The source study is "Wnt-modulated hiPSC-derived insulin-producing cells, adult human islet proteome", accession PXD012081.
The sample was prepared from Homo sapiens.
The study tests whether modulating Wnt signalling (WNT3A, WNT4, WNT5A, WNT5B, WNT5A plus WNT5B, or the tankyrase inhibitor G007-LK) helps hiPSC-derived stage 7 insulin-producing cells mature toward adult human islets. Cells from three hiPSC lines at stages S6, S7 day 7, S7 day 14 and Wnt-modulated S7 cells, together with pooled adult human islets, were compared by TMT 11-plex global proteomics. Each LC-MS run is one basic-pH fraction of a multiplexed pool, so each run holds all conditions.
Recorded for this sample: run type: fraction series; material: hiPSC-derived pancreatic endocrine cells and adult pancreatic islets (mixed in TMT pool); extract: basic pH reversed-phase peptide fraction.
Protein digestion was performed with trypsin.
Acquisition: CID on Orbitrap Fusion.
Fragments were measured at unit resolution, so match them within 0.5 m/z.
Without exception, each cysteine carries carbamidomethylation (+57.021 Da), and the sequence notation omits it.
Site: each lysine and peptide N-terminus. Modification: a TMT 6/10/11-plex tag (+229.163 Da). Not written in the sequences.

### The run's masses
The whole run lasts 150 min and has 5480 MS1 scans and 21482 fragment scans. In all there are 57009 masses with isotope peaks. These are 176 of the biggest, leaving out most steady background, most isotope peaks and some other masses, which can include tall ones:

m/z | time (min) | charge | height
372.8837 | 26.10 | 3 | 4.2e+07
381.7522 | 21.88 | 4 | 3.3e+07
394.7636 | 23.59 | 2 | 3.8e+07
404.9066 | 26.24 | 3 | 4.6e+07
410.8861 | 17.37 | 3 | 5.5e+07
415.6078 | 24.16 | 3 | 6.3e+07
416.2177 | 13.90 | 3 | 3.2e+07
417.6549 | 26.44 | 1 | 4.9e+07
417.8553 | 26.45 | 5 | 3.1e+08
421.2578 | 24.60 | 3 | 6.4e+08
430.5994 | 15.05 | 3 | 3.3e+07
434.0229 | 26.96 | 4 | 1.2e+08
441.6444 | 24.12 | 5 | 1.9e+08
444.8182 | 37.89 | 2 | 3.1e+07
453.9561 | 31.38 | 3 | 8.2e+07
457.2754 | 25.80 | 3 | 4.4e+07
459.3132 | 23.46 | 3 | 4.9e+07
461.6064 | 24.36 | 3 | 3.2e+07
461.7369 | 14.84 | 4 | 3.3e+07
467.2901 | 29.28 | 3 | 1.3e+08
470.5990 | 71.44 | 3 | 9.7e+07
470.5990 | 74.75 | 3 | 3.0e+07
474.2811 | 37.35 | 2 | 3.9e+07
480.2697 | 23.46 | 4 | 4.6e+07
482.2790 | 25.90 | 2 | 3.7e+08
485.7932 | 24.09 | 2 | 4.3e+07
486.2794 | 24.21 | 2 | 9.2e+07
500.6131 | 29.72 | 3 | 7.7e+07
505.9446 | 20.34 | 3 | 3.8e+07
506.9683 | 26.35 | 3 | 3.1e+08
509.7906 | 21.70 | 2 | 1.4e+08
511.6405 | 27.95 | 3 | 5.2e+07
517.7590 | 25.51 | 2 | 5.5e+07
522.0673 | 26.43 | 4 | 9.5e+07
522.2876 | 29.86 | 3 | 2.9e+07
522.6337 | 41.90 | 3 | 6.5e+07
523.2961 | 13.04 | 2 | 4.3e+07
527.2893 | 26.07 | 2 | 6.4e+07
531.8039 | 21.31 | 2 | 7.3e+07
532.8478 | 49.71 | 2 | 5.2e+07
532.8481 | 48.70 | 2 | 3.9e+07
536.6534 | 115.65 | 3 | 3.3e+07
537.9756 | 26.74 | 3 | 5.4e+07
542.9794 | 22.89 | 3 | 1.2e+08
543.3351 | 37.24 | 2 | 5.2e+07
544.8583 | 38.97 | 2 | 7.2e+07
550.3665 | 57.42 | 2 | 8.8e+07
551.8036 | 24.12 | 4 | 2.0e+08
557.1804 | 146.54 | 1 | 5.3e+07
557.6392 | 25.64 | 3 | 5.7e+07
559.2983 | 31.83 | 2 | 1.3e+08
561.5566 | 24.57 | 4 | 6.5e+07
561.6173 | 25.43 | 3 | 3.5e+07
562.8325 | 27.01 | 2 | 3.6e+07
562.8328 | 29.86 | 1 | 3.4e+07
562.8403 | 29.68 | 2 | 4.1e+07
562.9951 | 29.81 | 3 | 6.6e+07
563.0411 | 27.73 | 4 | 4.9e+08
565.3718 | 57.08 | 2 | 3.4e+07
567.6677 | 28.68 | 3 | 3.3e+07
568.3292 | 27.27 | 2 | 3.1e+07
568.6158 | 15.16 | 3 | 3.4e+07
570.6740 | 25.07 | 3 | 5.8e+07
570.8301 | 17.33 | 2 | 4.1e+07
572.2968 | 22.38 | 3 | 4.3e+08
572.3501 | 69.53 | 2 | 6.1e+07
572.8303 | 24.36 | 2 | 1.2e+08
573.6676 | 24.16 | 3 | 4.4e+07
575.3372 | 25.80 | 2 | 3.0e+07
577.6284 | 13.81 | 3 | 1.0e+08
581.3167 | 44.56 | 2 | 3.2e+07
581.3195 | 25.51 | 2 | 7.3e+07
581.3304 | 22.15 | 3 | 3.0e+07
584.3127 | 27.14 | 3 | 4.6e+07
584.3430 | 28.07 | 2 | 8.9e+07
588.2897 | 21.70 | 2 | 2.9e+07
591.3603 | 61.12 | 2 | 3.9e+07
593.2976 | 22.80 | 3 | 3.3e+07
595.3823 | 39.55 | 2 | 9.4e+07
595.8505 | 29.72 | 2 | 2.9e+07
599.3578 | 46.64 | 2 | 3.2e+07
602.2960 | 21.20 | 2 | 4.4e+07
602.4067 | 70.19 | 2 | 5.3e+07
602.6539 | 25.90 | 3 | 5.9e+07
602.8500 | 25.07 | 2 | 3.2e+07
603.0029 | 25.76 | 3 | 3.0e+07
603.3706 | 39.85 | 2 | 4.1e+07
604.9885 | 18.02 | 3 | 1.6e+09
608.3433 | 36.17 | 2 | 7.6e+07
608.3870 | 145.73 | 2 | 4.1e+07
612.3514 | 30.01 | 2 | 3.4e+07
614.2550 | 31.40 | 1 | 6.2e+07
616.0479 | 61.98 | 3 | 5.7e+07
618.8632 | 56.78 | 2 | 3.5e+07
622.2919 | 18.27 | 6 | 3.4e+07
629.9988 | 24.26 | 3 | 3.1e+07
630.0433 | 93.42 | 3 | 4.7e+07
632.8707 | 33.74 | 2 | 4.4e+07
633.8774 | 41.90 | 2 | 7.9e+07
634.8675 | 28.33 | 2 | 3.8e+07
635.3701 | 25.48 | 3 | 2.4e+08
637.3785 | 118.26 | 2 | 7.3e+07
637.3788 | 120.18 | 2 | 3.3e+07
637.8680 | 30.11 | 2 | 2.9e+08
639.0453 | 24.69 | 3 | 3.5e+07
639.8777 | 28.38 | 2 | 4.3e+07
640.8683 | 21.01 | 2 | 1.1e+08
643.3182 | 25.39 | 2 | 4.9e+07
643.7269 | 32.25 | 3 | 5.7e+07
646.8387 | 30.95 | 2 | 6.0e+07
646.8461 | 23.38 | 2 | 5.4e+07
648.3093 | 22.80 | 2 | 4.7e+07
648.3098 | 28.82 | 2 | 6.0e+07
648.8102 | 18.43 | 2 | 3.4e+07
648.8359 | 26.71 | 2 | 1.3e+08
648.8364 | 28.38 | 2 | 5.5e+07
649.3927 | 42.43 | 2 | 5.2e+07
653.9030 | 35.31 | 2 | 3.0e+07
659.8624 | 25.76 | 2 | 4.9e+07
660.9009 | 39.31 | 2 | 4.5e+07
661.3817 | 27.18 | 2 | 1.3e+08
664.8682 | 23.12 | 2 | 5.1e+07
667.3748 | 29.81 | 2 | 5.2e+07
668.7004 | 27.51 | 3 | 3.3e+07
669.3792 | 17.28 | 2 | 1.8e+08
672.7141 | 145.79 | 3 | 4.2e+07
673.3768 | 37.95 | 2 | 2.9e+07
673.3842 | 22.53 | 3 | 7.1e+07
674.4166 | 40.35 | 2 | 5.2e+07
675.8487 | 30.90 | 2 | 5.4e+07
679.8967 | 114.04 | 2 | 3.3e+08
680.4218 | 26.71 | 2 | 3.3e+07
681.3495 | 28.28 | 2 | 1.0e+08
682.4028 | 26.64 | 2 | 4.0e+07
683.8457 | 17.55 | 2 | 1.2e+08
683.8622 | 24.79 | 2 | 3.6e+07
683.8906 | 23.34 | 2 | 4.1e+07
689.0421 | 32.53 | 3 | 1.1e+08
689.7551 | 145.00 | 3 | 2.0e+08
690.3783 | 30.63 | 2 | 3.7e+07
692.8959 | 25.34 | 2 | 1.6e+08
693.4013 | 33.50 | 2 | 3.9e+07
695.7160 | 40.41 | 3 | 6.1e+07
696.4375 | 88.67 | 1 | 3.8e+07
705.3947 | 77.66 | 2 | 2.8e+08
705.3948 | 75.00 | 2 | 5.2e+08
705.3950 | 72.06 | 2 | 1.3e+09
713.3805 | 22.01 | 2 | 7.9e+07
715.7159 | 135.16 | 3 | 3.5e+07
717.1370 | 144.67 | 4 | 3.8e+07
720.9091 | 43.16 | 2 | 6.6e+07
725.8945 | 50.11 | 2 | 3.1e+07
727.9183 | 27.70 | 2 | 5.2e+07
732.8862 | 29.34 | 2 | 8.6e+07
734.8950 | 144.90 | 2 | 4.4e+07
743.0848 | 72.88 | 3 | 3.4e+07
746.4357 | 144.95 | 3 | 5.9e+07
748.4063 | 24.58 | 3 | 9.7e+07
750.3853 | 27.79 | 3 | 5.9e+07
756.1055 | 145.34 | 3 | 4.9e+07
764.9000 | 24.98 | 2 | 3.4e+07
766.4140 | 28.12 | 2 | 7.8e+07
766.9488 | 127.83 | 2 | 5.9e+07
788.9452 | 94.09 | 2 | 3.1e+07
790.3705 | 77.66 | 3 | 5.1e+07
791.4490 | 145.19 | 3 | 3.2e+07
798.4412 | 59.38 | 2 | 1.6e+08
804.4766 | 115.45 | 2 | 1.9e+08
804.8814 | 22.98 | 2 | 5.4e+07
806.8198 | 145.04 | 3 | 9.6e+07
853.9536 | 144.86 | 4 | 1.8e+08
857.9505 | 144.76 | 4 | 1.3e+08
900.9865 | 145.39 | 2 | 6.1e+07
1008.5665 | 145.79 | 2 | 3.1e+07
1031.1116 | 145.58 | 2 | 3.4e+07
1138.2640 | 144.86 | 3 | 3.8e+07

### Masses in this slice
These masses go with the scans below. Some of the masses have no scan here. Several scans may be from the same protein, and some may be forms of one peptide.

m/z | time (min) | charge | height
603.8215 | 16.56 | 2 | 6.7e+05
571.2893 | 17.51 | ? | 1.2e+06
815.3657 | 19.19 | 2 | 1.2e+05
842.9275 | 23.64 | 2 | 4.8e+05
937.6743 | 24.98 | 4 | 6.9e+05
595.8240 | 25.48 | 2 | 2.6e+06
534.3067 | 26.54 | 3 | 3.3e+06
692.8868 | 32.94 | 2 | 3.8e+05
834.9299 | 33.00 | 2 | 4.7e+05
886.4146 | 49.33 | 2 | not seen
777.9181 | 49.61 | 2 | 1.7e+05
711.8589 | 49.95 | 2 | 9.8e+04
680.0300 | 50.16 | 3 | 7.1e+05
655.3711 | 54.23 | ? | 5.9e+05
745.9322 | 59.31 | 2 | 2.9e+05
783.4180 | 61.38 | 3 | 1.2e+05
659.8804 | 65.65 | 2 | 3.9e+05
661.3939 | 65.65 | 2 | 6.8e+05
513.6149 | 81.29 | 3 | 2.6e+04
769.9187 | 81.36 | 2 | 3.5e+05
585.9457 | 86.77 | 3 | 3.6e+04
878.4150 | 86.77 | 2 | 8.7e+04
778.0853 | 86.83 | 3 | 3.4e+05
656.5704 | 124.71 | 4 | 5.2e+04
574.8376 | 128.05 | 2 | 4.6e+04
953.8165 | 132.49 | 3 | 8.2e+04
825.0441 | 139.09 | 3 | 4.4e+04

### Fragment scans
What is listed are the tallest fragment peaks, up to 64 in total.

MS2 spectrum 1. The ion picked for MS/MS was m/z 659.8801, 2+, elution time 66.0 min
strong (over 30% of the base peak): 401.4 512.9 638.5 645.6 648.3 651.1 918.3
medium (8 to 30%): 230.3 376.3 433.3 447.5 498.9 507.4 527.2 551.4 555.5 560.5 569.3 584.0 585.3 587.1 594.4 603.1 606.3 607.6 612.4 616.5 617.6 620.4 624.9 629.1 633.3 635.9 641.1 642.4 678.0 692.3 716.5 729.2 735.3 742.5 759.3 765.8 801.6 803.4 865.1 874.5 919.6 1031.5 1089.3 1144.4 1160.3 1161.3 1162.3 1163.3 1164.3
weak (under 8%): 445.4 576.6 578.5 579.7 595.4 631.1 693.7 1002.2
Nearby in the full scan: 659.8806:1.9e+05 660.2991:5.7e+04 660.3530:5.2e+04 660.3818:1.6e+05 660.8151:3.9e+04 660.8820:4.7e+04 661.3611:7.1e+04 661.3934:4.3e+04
Peptide: SQGTLSDLLR
ID confidence: almost certain
From: One cut domain family member 2 (ONECUT2, O95948) (or a close relative)
Assignments:
| m/z | ion |
|---|---|
| 918.3 | b(7) |
| 651.1 | precursor-18^2+ |
| 401.4 | y(3) |
| 1031.5 | b(8) |
| 603.1 | b(4) or y(5) |
| 716.5 | y(6) or b(5) |
| 1144.4 | b(9) |
| 874.5 | y(8) |
| 585.3 | b(4)-18 or y(5)-18 |
| 803.4 | b(6) |
| 445.4 | b(2) |

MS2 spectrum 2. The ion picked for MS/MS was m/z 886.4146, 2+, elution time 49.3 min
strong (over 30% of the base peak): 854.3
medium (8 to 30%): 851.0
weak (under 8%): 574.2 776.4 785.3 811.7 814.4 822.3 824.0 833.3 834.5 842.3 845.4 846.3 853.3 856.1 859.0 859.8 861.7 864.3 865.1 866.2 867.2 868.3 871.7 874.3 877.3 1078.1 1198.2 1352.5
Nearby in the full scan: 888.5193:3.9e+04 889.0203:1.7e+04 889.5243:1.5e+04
Peptide: NTEMCNVMM(+15.99)QLR
ID confidence: about even
Competing matches: NTEMCNVM(+15.99)MQLR, about even
Localization is not certain.
From: SWI/SNF-related matrix-associated actin-dependent regulator of chromatin subfamily A containing DEAD/H box 1 (SMARCAD1, Q9H4L7)
Assignments, taking the likeliest candidate:
| m/z | ion |
|---|---|
| 877.3 | precursor-18^2+ |
| 865.1 | b(5) |
| 866.2 | b(5) isotope |

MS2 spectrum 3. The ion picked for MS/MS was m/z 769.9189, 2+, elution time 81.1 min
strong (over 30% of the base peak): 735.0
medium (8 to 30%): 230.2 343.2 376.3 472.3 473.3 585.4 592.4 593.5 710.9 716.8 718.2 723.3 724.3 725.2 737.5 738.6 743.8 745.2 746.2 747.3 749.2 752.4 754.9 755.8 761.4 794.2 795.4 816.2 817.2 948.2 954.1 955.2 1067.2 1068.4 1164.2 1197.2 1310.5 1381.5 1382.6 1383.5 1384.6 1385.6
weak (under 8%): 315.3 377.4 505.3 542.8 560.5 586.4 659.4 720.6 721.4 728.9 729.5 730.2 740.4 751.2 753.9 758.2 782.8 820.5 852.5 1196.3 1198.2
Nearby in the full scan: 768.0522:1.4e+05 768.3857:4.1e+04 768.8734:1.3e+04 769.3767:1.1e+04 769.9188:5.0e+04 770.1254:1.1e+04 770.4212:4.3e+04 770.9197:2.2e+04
Peptide: IELCAMSEK
ID confidence: almost certain
From: SWI/SNF-related matrix-associated actin-dependent regulator of chromatin subfamily A containing DEAD/H box 1 (SMARCAD1, Q9H4L7)
Assignments:
| m/z | ion |
|---|---|
| 472.3 | b(2) |
| 376.3 | y(1) |
| 592.4 | y(3) |
| 723.3 | y(4) |
| 343.2 | b(1) |
| 585.4 | b(3) |
| 505.3 | y(2) |
| 315.3 | a(1) |
| 377.4 | y(1) isotope |

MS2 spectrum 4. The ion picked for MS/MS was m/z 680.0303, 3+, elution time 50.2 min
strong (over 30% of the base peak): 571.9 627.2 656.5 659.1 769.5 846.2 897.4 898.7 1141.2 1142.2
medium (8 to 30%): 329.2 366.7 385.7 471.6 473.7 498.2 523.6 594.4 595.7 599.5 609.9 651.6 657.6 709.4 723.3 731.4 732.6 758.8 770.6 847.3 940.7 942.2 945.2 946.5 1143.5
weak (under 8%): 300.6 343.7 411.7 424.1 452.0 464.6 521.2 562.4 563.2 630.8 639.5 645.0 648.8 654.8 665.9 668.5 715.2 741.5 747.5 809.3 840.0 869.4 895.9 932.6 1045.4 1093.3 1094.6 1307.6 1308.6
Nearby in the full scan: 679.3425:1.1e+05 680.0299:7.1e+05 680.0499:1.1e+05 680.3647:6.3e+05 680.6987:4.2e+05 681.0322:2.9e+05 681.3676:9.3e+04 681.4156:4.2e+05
Peptide: LQQGLQPVVDHATCSR
ID confidence: almost certain
From: Chymotrypsin-C (CTRC, Q99895)
Assignments:
| m/z | ion |
|---|---|
| 897.4 | b(6) |
| 656.5 | b(4) |
| 769.5 | b(5) |
| 846.2 | y(7) |
| 945.2 | y(8) |
| 731.4 | y(6) |
| 594.4 | y(5) |
| 758.8 | b(12)^2+ |
| 847.3 | y(7) isotope |
| 657.6 | b(4) isotope |
| 770.6 | b(5) isotope |
| 723.3 | b(11)^2+ |
| 473.7 | y(8)^2+ |
| 471.6 | b(2) |
| 599.5 | b(3) |
| 932.6 | b(15)^2+ |
| 562.4 | y(10)-18^2+ |
| 809.3 | b(13)^2+ |
| 741.5 | a(5) |
| 639.5 | b(4)-17 |

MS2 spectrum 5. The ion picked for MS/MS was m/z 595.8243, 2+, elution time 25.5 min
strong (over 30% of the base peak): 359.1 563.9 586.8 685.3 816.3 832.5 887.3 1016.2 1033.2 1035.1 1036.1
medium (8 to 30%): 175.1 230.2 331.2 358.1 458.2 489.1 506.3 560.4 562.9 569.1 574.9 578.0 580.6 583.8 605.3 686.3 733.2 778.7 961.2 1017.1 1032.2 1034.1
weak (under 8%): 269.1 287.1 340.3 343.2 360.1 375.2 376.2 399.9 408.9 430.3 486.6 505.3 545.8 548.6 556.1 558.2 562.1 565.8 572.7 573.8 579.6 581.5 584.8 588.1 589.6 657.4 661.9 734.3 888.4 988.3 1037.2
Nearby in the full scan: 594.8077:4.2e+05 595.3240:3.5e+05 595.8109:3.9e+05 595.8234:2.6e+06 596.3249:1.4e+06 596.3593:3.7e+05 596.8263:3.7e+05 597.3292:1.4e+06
Peptide: EVQVMAER
ID confidence: almost certain
From: NACHT, LRR and PYD domains-containing protein 2 (NLRP2, Q9NX02)
Assignments:
| m/z | ion |
|---|---|
| 586.8 | precursor-18^2+ |
| 685.3 | b(4) |
| 816.3 | b(5) |
| 832.5 | y(7) |
| 887.3 | b(6) |
| 359.1 | b(1) |
| 569.1 | b(3)-17 |
| 733.2 | y(6) |
| 458.2 | b(2) |
| 175.1 | y(1) |
| 358.1 | y(3)-17 or y(6)-18^2+ |
| 605.3 | y(5) |
| 331.2 | a(1) |
| 686.3 | b(4) isotope |
| 489.1 | y(4)-17 |
| 506.3 | y(4) |
| 734.3 | y(6) isotope |
| 287.1 | y(2)-17 |
| 430.3 | a(2) |
| 375.2 | y(3) |
| 558.2 | a(3) |
| 657.4 | a(4) |
| 360.1 | b(1) isotope |
| 888.4 | b(6) isotope |

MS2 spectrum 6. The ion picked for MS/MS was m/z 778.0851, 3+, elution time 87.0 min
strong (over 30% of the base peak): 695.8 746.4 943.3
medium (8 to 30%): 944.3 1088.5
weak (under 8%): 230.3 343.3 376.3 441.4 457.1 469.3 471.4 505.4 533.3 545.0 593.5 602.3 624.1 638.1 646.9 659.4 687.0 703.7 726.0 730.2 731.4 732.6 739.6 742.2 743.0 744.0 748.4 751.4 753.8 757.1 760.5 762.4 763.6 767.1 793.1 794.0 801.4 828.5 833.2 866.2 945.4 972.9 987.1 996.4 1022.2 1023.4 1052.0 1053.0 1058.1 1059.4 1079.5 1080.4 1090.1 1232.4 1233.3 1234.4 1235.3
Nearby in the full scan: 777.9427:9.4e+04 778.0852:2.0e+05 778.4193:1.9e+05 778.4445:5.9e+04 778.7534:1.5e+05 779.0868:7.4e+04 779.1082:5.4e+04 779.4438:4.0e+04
Peptide: LQMEKGEDPVPTCLTR
ID confidence: almost certain
From: NACHT, LRR and PYD domains-containing protein 2 (NLRP2, Q9NX02) (or a close relative)
Assignments:
| m/z | ion |
|---|---|
| 695.8 | b(8)^2+ |
| 943.3 | y(8) |
| 1088.5 | b(5) |
| 944.3 | y(8) isotope |
| 638.1 | b(7)^2+ |
| 731.4 | b(4) |
| 1079.5 | b(15)^2+ |

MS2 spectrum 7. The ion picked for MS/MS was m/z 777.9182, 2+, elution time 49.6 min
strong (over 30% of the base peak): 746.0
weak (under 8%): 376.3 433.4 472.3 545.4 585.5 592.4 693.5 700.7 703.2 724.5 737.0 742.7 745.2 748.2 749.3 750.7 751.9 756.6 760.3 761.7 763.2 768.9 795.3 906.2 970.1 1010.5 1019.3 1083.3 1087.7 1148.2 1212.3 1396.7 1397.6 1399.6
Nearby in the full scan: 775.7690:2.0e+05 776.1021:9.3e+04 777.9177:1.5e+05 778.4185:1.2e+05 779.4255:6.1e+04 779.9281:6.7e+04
Compared with scan 3, the neutral mass is about 16.00 Da heavier. Shared peaks include scan 3's b(2), y(1) and y(3).
Peptide: IELCAM(+15.99)SEK
ID confidence: highly likely
From: SWI/SNF-related matrix-associated actin-dependent regulator of chromatin subfamily A containing DEAD/H box 1 (SMARCAD1, Q9H4L7)
Assignments:
| m/z | ion |
|---|---|
| 768.9 | precursor-18^2+ |
| 376.3 | y(1) |
| 472.3 | b(2) |
| 592.4 | y(3) |

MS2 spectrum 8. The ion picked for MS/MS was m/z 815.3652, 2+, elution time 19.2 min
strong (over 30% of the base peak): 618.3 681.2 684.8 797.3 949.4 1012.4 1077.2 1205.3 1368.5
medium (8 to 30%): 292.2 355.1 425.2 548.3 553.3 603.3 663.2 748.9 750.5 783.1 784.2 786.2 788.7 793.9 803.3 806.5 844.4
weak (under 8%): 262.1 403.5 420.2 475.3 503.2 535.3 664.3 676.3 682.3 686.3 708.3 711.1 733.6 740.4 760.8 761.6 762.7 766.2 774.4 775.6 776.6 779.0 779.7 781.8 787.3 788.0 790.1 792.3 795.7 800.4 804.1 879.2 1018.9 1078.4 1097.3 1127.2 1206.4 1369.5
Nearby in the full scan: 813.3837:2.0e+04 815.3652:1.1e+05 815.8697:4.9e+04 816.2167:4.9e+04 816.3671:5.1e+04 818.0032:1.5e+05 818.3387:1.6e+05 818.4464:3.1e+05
Peptide: GESDPAYQQYQD
ID confidence: almost certain
From: Protein disulfide-isomerase A4 (PDIA4, P13667)
Assignments:
| m/z | ion |
|---|---|
| 949.4 | b(7) |
| 1077.2 | b(8) |
| 618.3 | b(4) |
| 681.2 | y(5) |
| 1012.4 | y(8) |
| 1205.3 | b(9) |
| 1368.5 | b(10) |
| 786.2 | b(6) |
| 806.5 | precursor-18^2+ |
| 553.3 | y(4) |
| 844.4 | y(6) |
| 425.2 | y(3) |
| 663.2 | y(5)-18 |
| 1369.5 | b(10) isotope |
| 1206.4 | b(9) isotope |
| 262.1 | y(2) |
| 503.2 | b(3) |
| 535.3 | y(4)-18 |
| 1078.4 | b(8) isotope |
| 682.3 | y(5) isotope |
| 787.3 | b(6) isotope |
| 475.3 | a(3) |

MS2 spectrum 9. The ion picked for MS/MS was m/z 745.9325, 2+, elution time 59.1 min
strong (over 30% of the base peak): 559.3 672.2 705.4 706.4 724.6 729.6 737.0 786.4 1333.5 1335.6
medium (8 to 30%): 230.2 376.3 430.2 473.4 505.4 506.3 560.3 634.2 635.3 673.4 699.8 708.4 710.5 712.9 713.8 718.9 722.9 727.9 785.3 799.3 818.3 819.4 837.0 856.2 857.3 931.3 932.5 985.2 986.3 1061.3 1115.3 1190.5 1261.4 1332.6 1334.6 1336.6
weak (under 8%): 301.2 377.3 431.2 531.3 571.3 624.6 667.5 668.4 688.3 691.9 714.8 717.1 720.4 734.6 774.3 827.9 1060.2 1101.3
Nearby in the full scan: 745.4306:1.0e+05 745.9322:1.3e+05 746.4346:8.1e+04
Peptide: AEELLAEEK isolated at M+1
ID confidence: highly likely
From: Dynamin-1-like protein (DNM1L, O00429)
Assignments:
| m/z | ion |
|---|---|
| 672.2 | b(4) |
| 559.3 | b(3) |
| 705.4 | y(4) |
| 376.3 | y(1) |
| 505.4 | y(2) |
| 785.3 | b(5) |
| 634.2 | y(3) |
| 430.2 | b(2) |
| 818.3 | y(5) |
| 931.3 | y(6) |
| 856.2 | b(6) |
| 635.3 | y(3) isotope |
| 688.3 | y(4)-17 |
| 301.2 | b(1) |
| 377.3 | y(1) isotope |
| 531.3 | a(3) |
| 431.2 | b(2) isotope |

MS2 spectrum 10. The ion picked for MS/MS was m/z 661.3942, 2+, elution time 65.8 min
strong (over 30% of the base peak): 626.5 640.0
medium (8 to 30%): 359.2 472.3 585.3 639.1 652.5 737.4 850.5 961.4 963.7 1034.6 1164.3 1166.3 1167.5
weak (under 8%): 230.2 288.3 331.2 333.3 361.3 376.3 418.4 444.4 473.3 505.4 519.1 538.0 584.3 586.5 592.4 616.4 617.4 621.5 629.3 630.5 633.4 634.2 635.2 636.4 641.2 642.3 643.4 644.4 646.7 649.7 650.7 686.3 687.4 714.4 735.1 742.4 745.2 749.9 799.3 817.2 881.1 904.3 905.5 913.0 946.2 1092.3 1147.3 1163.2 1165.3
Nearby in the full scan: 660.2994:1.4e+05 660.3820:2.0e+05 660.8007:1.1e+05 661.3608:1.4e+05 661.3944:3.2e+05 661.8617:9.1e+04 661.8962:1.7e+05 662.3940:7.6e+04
Peptide: EILTMEK
ID confidence: almost certain
From: Kinetochore protein Spc24 (SPC24, Q8NBT2)
Assignments:
| m/z | ion |
|---|---|
| 652.5 | precursor-18^2+ |
| 737.4 | y(4) |
| 850.5 | y(5) |
| 963.7 | y(6) |
| 359.2 | b(1) |
| 585.3 | b(3) |
| 472.3 | b(2) |
| 376.3 | y(1) |
| 636.4 | y(3) |
| 505.4 | y(2) |
| 686.3 | b(4) |
| 331.2 | a(1) |
| 444.4 | a(2) |
| 586.5 | b(3) isotope |
| 473.3 | b(2) isotope |
| 687.4 | b(4) isotope |

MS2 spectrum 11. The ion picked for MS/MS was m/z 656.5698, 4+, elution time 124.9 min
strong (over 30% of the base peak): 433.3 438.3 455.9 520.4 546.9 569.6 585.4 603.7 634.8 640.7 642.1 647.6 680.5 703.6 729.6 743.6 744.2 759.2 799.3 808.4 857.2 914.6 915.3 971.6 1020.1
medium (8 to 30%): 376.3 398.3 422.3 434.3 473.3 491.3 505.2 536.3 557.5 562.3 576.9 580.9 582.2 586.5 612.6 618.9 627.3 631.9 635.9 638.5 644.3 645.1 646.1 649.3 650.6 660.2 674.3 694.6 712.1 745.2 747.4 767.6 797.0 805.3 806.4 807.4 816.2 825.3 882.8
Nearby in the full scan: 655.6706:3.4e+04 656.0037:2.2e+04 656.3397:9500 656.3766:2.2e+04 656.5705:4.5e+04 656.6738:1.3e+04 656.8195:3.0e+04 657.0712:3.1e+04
Peptide: AHFPLDVQWNDLDYM(+15.99)DSRR
ID confidence: almost certain
From: Lysosomal alpha-glucosidase (GAA, P10253)
Assignments:
| m/z | ion |
|---|---|
| 680.5 | y(5) |
| 585.4 | b(3) |
| 455.9 | b(6)^2+ |
| 1020.1 | y(16)^2+ |
| 915.3 | y(14)^2+ |
| 438.3 | b(2) |
| 729.6 | y(17)^3+ |
| 744.2 | y(11)^2+ |
| 569.6 | b(8)^2+ |
| 857.2 | y(13)^2+ |
| 971.6 | y(15)^2+ |
| 536.3 | y(8)^2+ |
| 422.3 | y(6)^2+ |
| 586.5 | b(3) isotope |
| 398.3 | b(5)^2+ |

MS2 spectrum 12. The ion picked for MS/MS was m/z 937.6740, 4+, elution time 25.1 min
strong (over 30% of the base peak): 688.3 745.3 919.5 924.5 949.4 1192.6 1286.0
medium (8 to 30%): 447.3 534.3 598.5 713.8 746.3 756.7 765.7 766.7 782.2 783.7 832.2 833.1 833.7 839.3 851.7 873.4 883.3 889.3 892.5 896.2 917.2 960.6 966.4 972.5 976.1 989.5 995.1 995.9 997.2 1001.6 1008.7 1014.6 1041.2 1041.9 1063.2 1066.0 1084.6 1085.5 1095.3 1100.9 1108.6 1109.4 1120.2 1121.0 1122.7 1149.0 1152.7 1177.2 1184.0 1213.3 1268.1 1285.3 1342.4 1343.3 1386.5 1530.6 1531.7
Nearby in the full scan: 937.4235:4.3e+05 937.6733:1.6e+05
Peptide: GGSTSYGTGSETESPRNPSSAGSWNSGSSGPGSTGNR isolated at M+1
ID confidence: more likely than not
Competing matches: GGSTSYGTGSETESPRN(+0.98)PSSAGSWNSGSSGPGSTGNR, less likely; GGSTSYGTGSETESPRNPSSAGSWN(+0.98)SGSSGPGSTGNR, less likely
Either deamidation, or the instrument picked a heavier isotope.
From: Fibrinogen alpha chain (FGA, P02671)
Assignments, taking the likeliest candidate:
| m/z | ion |
|---|---|
| 919.5 | y(10) |
| 745.3 | y(8) |
| 1192.6 | b(23)^2+ |
| 949.4 | b(17)^2+ |
| 688.3 | y(7) |
| 1286.0 | b(24)^2+ |
| 1121.0 | b(21)^2+ |
| 892.5 | b(16)^2+ |
| 832.2 | y(9) |
| 1530.6 | b(14) |
| 746.3 | y(8) isotope |
| 1063.2 | y(12) |
| 1149.0 | b(22)^2+ |
| 1109.4 | y(23)^2+ |
| 1041.9 | b(19)^2+ |
| 782.2 | b(6) |
| 447.3 | y(4) |
| 1152.7 | y(24)^2+ |
| 839.3 | b(7) |
| 833.7 | y(18)^2+ |
| 1386.5 | b(26)^2+ |
| 1213.3 | b(11) |
| 1531.7 | b(14) isotope |
| 1342.4 | b(25)^2+ |
| 833.1 | y(9) isotope |
| 534.3 | y(5) |

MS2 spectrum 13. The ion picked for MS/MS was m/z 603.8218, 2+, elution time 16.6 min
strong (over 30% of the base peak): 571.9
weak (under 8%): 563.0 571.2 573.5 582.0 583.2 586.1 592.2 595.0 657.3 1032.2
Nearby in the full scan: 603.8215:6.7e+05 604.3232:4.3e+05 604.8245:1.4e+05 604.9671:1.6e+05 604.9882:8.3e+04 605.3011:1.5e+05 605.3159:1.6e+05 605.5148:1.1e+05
Peptide: EVQVM(+15.99)AER
ID confidence: highly likely
From: NACHT, LRR and PYD domains-containing protein 2 (NLRP2, Q9NX02)
Assignments:
| m/z | ion |
|---|---|
| 595.0 | precursor-18^2+ |
| 586.1 | b(3) |

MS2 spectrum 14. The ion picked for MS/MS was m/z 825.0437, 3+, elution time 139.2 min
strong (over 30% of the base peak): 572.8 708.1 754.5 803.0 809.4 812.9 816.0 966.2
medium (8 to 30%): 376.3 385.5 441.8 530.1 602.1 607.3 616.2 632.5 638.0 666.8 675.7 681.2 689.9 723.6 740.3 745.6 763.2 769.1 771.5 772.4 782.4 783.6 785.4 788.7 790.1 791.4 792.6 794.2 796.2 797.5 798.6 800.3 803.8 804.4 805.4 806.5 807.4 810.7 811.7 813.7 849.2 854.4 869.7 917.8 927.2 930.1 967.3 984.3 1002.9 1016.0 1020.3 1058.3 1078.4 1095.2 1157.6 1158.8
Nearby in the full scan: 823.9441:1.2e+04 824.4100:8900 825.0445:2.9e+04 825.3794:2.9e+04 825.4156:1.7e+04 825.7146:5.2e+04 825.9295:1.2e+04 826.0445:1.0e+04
Peptide: EGSEHLFDSFEPETYWDR
ID confidence: almost certain
From: GATOR1 complex protein DEPDC5 (DEPDC5, O75140)
Assignments:
| m/z | ion |
|---|---|
| 754.5 | b(11)^2+ |
| 966.2 | y(7) |
| 572.8 | b(8)^2+ |
| 803.0 | b(12)^2+ |
| 616.2 | b(9)^2+ |
| 740.3 | y(5) |
| 967.3 | y(7) isotope |
| 769.1 | b(5) |
| 441.8 | b(6)^2+ |
| 1095.2 | y(8) |
| 796.2 | y(12)^2+ |
| 917.8 | b(14)^2+ |
| 689.9 | b(10)^2+ |

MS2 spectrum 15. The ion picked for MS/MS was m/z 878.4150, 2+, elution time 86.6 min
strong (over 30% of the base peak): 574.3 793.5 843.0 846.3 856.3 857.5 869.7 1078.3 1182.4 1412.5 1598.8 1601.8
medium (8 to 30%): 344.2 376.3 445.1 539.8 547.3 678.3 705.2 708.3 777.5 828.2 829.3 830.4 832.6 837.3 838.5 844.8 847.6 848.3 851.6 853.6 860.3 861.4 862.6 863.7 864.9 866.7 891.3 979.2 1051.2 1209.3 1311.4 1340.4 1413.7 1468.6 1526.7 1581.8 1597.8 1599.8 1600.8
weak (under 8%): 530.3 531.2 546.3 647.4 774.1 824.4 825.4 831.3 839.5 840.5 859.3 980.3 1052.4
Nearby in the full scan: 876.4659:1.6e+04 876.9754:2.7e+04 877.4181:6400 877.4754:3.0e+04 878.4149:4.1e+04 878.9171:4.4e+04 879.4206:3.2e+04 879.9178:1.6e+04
Peptide: NTEMCNVMMQLR
ID confidence: almost certain
From: SWI/SNF-related matrix-associated actin-dependent regulator of chromatin subfamily A containing DEAD/H box 1 (SMARCAD1, Q9H4L7)
Assignments:
| m/z | ion |
|---|---|
| 869.7 | precursor-18^2+ |
| 1182.4 | y(9) |
| 1078.3 | b(7) |
| 574.3 | b(3) |
| 1412.5 | y(11) |
| 979.2 | b(6) |
| 1051.2 | y(8) |
| 1209.3 | b(8) |
| 1311.4 | y(10) |
| 777.5 | y(6) |
| 705.2 | b(4) |
| 1468.6 | b(10) |
| 1340.4 | b(9) |
| 678.3 | y(5) |
| 344.2 | b(1) |
| 1581.8 | b(11) |
| 837.3 | a(5) |
| 848.3 | b(5)-17 |
| 891.3 | y(7) |
| 445.1 | b(2) |
| 547.3 | y(4) |
| 546.3 | a(3) |
| 980.3 | b(6) isotope |
| 530.3 | y(4)-17 |
| 647.4 | y(10)-18^2+ |

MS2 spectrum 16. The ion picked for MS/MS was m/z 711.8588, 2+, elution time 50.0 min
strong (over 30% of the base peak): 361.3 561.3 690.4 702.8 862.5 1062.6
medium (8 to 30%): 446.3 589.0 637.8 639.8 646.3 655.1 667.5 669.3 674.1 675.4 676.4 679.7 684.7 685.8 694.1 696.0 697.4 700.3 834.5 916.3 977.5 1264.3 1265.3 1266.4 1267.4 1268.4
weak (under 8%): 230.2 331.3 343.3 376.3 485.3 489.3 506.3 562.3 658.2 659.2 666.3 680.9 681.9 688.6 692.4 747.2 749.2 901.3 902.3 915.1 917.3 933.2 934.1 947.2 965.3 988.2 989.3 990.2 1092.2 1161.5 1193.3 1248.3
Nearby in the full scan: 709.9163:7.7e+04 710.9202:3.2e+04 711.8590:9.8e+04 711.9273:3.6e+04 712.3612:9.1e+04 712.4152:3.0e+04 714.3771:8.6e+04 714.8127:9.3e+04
Peptide: TDDLCLDVSR
ID confidence: almost certain
From: Polypeptide N-acetylgalactosaminyltransferase 13 (GALNT13, Q8IUC8)
Assignments:
| m/z | ion |
|---|---|
| 702.8 | precursor-18^2+ |
| 1062.6 | b(7) |
| 862.5 | y(7) |
| 561.3 | b(3) |
| 361.3 | y(3) |
| 977.5 | y(8) |
| 446.3 | b(2) |
| 834.5 | b(5) |
| 646.3 | a(4) |
| 1161.5 | b(8) |
| 562.3 | b(3) isotope |
| 331.3 | b(1) |
| 343.3 | y(3)-18 |
| 489.3 | y(8)^2+ |

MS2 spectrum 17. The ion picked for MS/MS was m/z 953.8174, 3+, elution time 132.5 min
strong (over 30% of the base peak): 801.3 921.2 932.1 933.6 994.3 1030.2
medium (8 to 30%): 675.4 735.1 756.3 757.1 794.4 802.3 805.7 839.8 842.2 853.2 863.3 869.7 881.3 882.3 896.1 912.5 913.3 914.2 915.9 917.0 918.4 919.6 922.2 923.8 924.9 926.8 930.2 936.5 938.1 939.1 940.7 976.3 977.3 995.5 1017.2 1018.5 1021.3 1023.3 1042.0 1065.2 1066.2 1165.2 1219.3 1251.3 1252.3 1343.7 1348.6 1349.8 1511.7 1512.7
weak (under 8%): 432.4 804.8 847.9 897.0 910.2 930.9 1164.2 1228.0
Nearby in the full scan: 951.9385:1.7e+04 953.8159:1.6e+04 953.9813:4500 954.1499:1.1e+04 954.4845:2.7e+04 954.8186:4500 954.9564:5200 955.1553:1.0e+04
Peptide: HNSLLSLPQEPYSFSEPAQQAMR
ID confidence: highly likely
From: Lysosomal alpha-glucosidase (GAA, P10253)
Assignments:
| m/z | ion |
|---|---|
| 933.6 | y(16)^2+ |
| 1030.2 | b(16)^2+ |
| 801.3 | y(7) |
| 994.3 | b(7) |
| 995.5 | b(7) isotope |
| 1017.2 | y(9) |
| 756.3 | y(13)^2+ |
| 1511.7 | y(13) |
| 802.3 | y(7) isotope |
| 1349.8 | b(10) isotope |
| 1512.7 | y(13) isotope |
| 1348.6 | b(10) |
| 1251.3 | y(11) |
| 863.3 | b(6)-18 |
| 794.4 | b(5) |
| 930.2 | y(8) |
| 881.3 | b(6) |
| 1252.3 | y(11) isotope |
| 804.8 | b(12)^2+ |

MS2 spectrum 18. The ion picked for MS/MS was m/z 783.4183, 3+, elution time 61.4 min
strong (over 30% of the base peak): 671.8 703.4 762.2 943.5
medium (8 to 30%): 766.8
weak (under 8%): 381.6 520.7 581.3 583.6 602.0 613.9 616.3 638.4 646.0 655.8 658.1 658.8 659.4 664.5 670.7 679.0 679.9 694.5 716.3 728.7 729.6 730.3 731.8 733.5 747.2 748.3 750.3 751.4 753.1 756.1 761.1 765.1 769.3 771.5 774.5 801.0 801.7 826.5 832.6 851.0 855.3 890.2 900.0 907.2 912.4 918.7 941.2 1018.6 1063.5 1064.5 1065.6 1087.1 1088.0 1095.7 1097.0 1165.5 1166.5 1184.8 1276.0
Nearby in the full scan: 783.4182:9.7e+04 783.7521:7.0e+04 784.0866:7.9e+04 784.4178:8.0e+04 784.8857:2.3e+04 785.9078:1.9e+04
Against scan 6, the neutral mass is about 16.00 Da heavier. Recurring here: scan 6's y(8). Moved by the same mass, divided by the ion's charge: scan 6's b(7)^2+ to 646.0, b(8)^2+ to 703.4.
Peptide: LQM(+15.99)EKGEDPVPTCLTR
ID confidence: highly likely
From: NACHT, LRR and PYD domains-containing protein 2 (NLRP2, Q9NX02) (or a close relative)
Assignments:
| m/z | ion |
|---|---|
| 703.4 | b(8)^2+ |
| 943.5 | y(8) |
| 646.0 | b(7)^2+ |

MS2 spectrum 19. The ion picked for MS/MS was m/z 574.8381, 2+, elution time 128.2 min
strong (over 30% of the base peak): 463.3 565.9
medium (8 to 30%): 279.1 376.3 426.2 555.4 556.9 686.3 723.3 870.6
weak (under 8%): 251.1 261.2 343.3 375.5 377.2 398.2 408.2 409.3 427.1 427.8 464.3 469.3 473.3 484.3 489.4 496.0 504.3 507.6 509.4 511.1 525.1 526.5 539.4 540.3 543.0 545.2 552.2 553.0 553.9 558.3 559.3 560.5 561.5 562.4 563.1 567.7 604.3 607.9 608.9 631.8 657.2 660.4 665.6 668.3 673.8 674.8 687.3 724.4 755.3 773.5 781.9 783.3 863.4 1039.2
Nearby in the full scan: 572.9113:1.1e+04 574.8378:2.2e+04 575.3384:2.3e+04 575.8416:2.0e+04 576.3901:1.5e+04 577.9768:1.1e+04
Peptide: SNSAPSK
ID confidence: less likely
From: Fas-binding factor 1 (FBF1, Q8TES7), if the peptide is right
Assignments:
| m/z | ion |
|---|---|
| 565.9 | precursor-18^2+ |
| 463.3 | y(2) |
| 376.3 | y(1) |
| 686.3 | b(5) |
| 464.3 | y(2) isotope |
| 755.3 | b(6)-18 |
| 560.5 | y(3) |
| 687.3 | b(5) isotope |
| 773.5 | b(6) |
| 668.3 | b(5)-18 |
| 377.2 | y(1) isotope |

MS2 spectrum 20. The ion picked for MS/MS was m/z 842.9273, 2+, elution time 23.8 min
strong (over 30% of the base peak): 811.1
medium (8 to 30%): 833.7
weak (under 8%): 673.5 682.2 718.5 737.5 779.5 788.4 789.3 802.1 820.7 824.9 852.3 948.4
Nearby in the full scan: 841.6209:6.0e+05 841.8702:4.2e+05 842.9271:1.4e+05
Peptide: SGTNEDDLTM(+15.99)K
ID confidence: highly likely
From: DNA-directed RNA polymerase III subunit RPC1 (POLR3A, O14802)
Assignments:
| m/z | ion |
|---|---|
| 948.4 | b(7) |
| 737.5 | y(4) |

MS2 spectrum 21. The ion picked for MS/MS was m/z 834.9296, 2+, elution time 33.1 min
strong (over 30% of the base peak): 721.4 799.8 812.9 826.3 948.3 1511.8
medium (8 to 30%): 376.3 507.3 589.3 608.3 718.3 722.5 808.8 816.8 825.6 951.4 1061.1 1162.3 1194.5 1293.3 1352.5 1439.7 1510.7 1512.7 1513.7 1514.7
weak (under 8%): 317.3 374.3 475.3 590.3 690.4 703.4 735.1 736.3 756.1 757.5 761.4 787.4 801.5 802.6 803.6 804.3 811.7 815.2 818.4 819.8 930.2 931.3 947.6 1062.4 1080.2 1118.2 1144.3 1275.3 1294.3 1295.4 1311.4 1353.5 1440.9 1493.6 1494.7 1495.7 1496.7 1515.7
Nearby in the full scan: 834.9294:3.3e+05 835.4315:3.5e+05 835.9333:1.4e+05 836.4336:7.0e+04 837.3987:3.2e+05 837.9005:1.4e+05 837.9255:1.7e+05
Peptide: SGTNEDDLTMK
ID confidence: almost certain
From: DNA-directed RNA polymerase III subunit RPC1 (POLR3A, O14802)
Assignments:
| m/z | ion |
|---|---|
| 948.3 | b(7) |
| 721.4 | y(4) |
| 826.3 | precursor-18^2+ |
| 608.3 | y(3) |
| 951.4 | y(6) |
| 507.3 | y(2) |
| 376.3 | y(1) |
| 718.3 | b(5) |
| 1162.3 | b(9) |
| 1352.5 | y(10) |
| 1293.3 | b(10) |
| 1194.5 | y(8) |
| 589.3 | b(4) |
| 722.5 | y(4) isotope |
| 690.4 | a(5) |
| 475.3 | b(3) |
| 818.4 | y(5)-18 |
| 930.2 | b(7)-18 |
| 1295.4 | y(9) |
| 815.2 | b(6)-18 |
| 703.4 | y(4)-18 |
| 1294.3 | b(10) isotope |
| 374.3 | b(2) |
| 1353.5 | y(10) isotope |

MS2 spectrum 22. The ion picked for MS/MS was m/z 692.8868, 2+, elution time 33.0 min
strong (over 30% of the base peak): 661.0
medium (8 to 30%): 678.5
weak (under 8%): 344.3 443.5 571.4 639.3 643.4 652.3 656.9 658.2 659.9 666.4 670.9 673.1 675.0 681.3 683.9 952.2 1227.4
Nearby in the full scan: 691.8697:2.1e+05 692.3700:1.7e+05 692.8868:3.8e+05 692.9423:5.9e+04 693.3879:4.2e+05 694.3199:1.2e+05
Peptide: NVQSM(+15.99)FGK
ID confidence: highly likely
From: Integrator complex subunit 14 (INTS14, Q96SY0)
Assignments:
| m/z | ion |
|---|---|
| 683.9 | precursor-18^2+ |
| 571.4 | b(3) |
| 344.3 | b(1) |

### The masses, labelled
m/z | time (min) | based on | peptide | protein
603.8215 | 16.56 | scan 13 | EVQVM(+15.99)AER | NLRP2
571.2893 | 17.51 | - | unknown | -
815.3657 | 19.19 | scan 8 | GESDPAYQQYQD | PDIA4
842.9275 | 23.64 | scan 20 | SGTNEDDLTM(+15.99)K | POLR3A
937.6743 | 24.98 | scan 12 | GGSTSYGTGSETESPRNPSSAGSWNSGSSGPGSTGNR isolated at M+1 (uncertain) | FGA
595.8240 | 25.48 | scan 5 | EVQVMAER | NLRP2
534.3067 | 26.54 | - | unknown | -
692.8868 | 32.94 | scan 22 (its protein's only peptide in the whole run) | NVQSM(+15.99)FGK | INTS14 (rests on one peptide)
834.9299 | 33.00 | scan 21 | SGTNEDDLTMK | POLR3A
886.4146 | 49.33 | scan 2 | NTEMCNVMM(+15.99)QLR (site uncertain) | SMARCAD1
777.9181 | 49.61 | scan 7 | IELCAM(+15.99)SEK | SMARCAD1
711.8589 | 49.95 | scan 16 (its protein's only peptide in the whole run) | TDDLCLDVSR | GALNT13 (rests on one peptide)
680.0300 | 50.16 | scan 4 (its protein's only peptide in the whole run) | LQQGLQPVVDHATCSR | CTRC (rests on one peptide)
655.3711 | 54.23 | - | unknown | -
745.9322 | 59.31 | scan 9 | AEELLAEEK isolated at M+1 | DNM1L
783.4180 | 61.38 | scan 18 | LQM(+15.99)EKGEDPVPTCLTR | NLRP2 (or a close relative)
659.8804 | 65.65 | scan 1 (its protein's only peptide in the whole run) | SQGTLSDLLR | ONECUT2 (or a close relative) (rests on one peptide)
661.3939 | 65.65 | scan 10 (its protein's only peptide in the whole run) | EILTMEK | SPC24 (rests on one peptide)
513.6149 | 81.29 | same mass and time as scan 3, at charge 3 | IELCAMSEK | SMARCAD1
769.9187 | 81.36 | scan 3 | IELCAMSEK | SMARCAD1
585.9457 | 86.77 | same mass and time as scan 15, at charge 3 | NTEMCNVMMQLR | SMARCAD1
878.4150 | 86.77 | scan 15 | NTEMCNVMMQLR | SMARCAD1
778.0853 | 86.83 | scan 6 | LQMEKGEDPVPTCLTR | NLRP2 (or a close relative)
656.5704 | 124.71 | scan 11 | AHFPLDVQWNDLDYM(+15.99)DSRR | GAA
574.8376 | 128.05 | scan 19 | SNSAPSK (only a guess) | FBF1, if the peptide is right
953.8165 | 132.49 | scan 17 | HNSLLSLPQEPYSFSEPAQQAMR | GAA
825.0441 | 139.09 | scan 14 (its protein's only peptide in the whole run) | EGSEHLFDSFEPETYWDR | DEPDC5 (rests on one peptide)

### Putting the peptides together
- Scans 2, 3, 7 and 15: 2 peptides of SWI/SNF-related matrix-associated actin-dependent regulator of chromatin subfamily A containing DEAD/H box 1 (SMARCAD1, Q9H4L7). These scans cover residues 738-746 and 768-779 of its 1026 residues.
- Scans 5, 6, 13 and 18: 2 peptides of NACHT, LRR and PYD domains-containing protein 2 (NLRP2, Q9NX02). These scans cover residues 181-188 and 410-425 of its 1062 residues. 1 of the peptides could also come from a close relative.
- Scans 11 and 17: 2 peptides of Lysosomal alpha-glucosidase (GAA, P10253). These scans cover residues 394-412 and 674-696 of its 952 residues.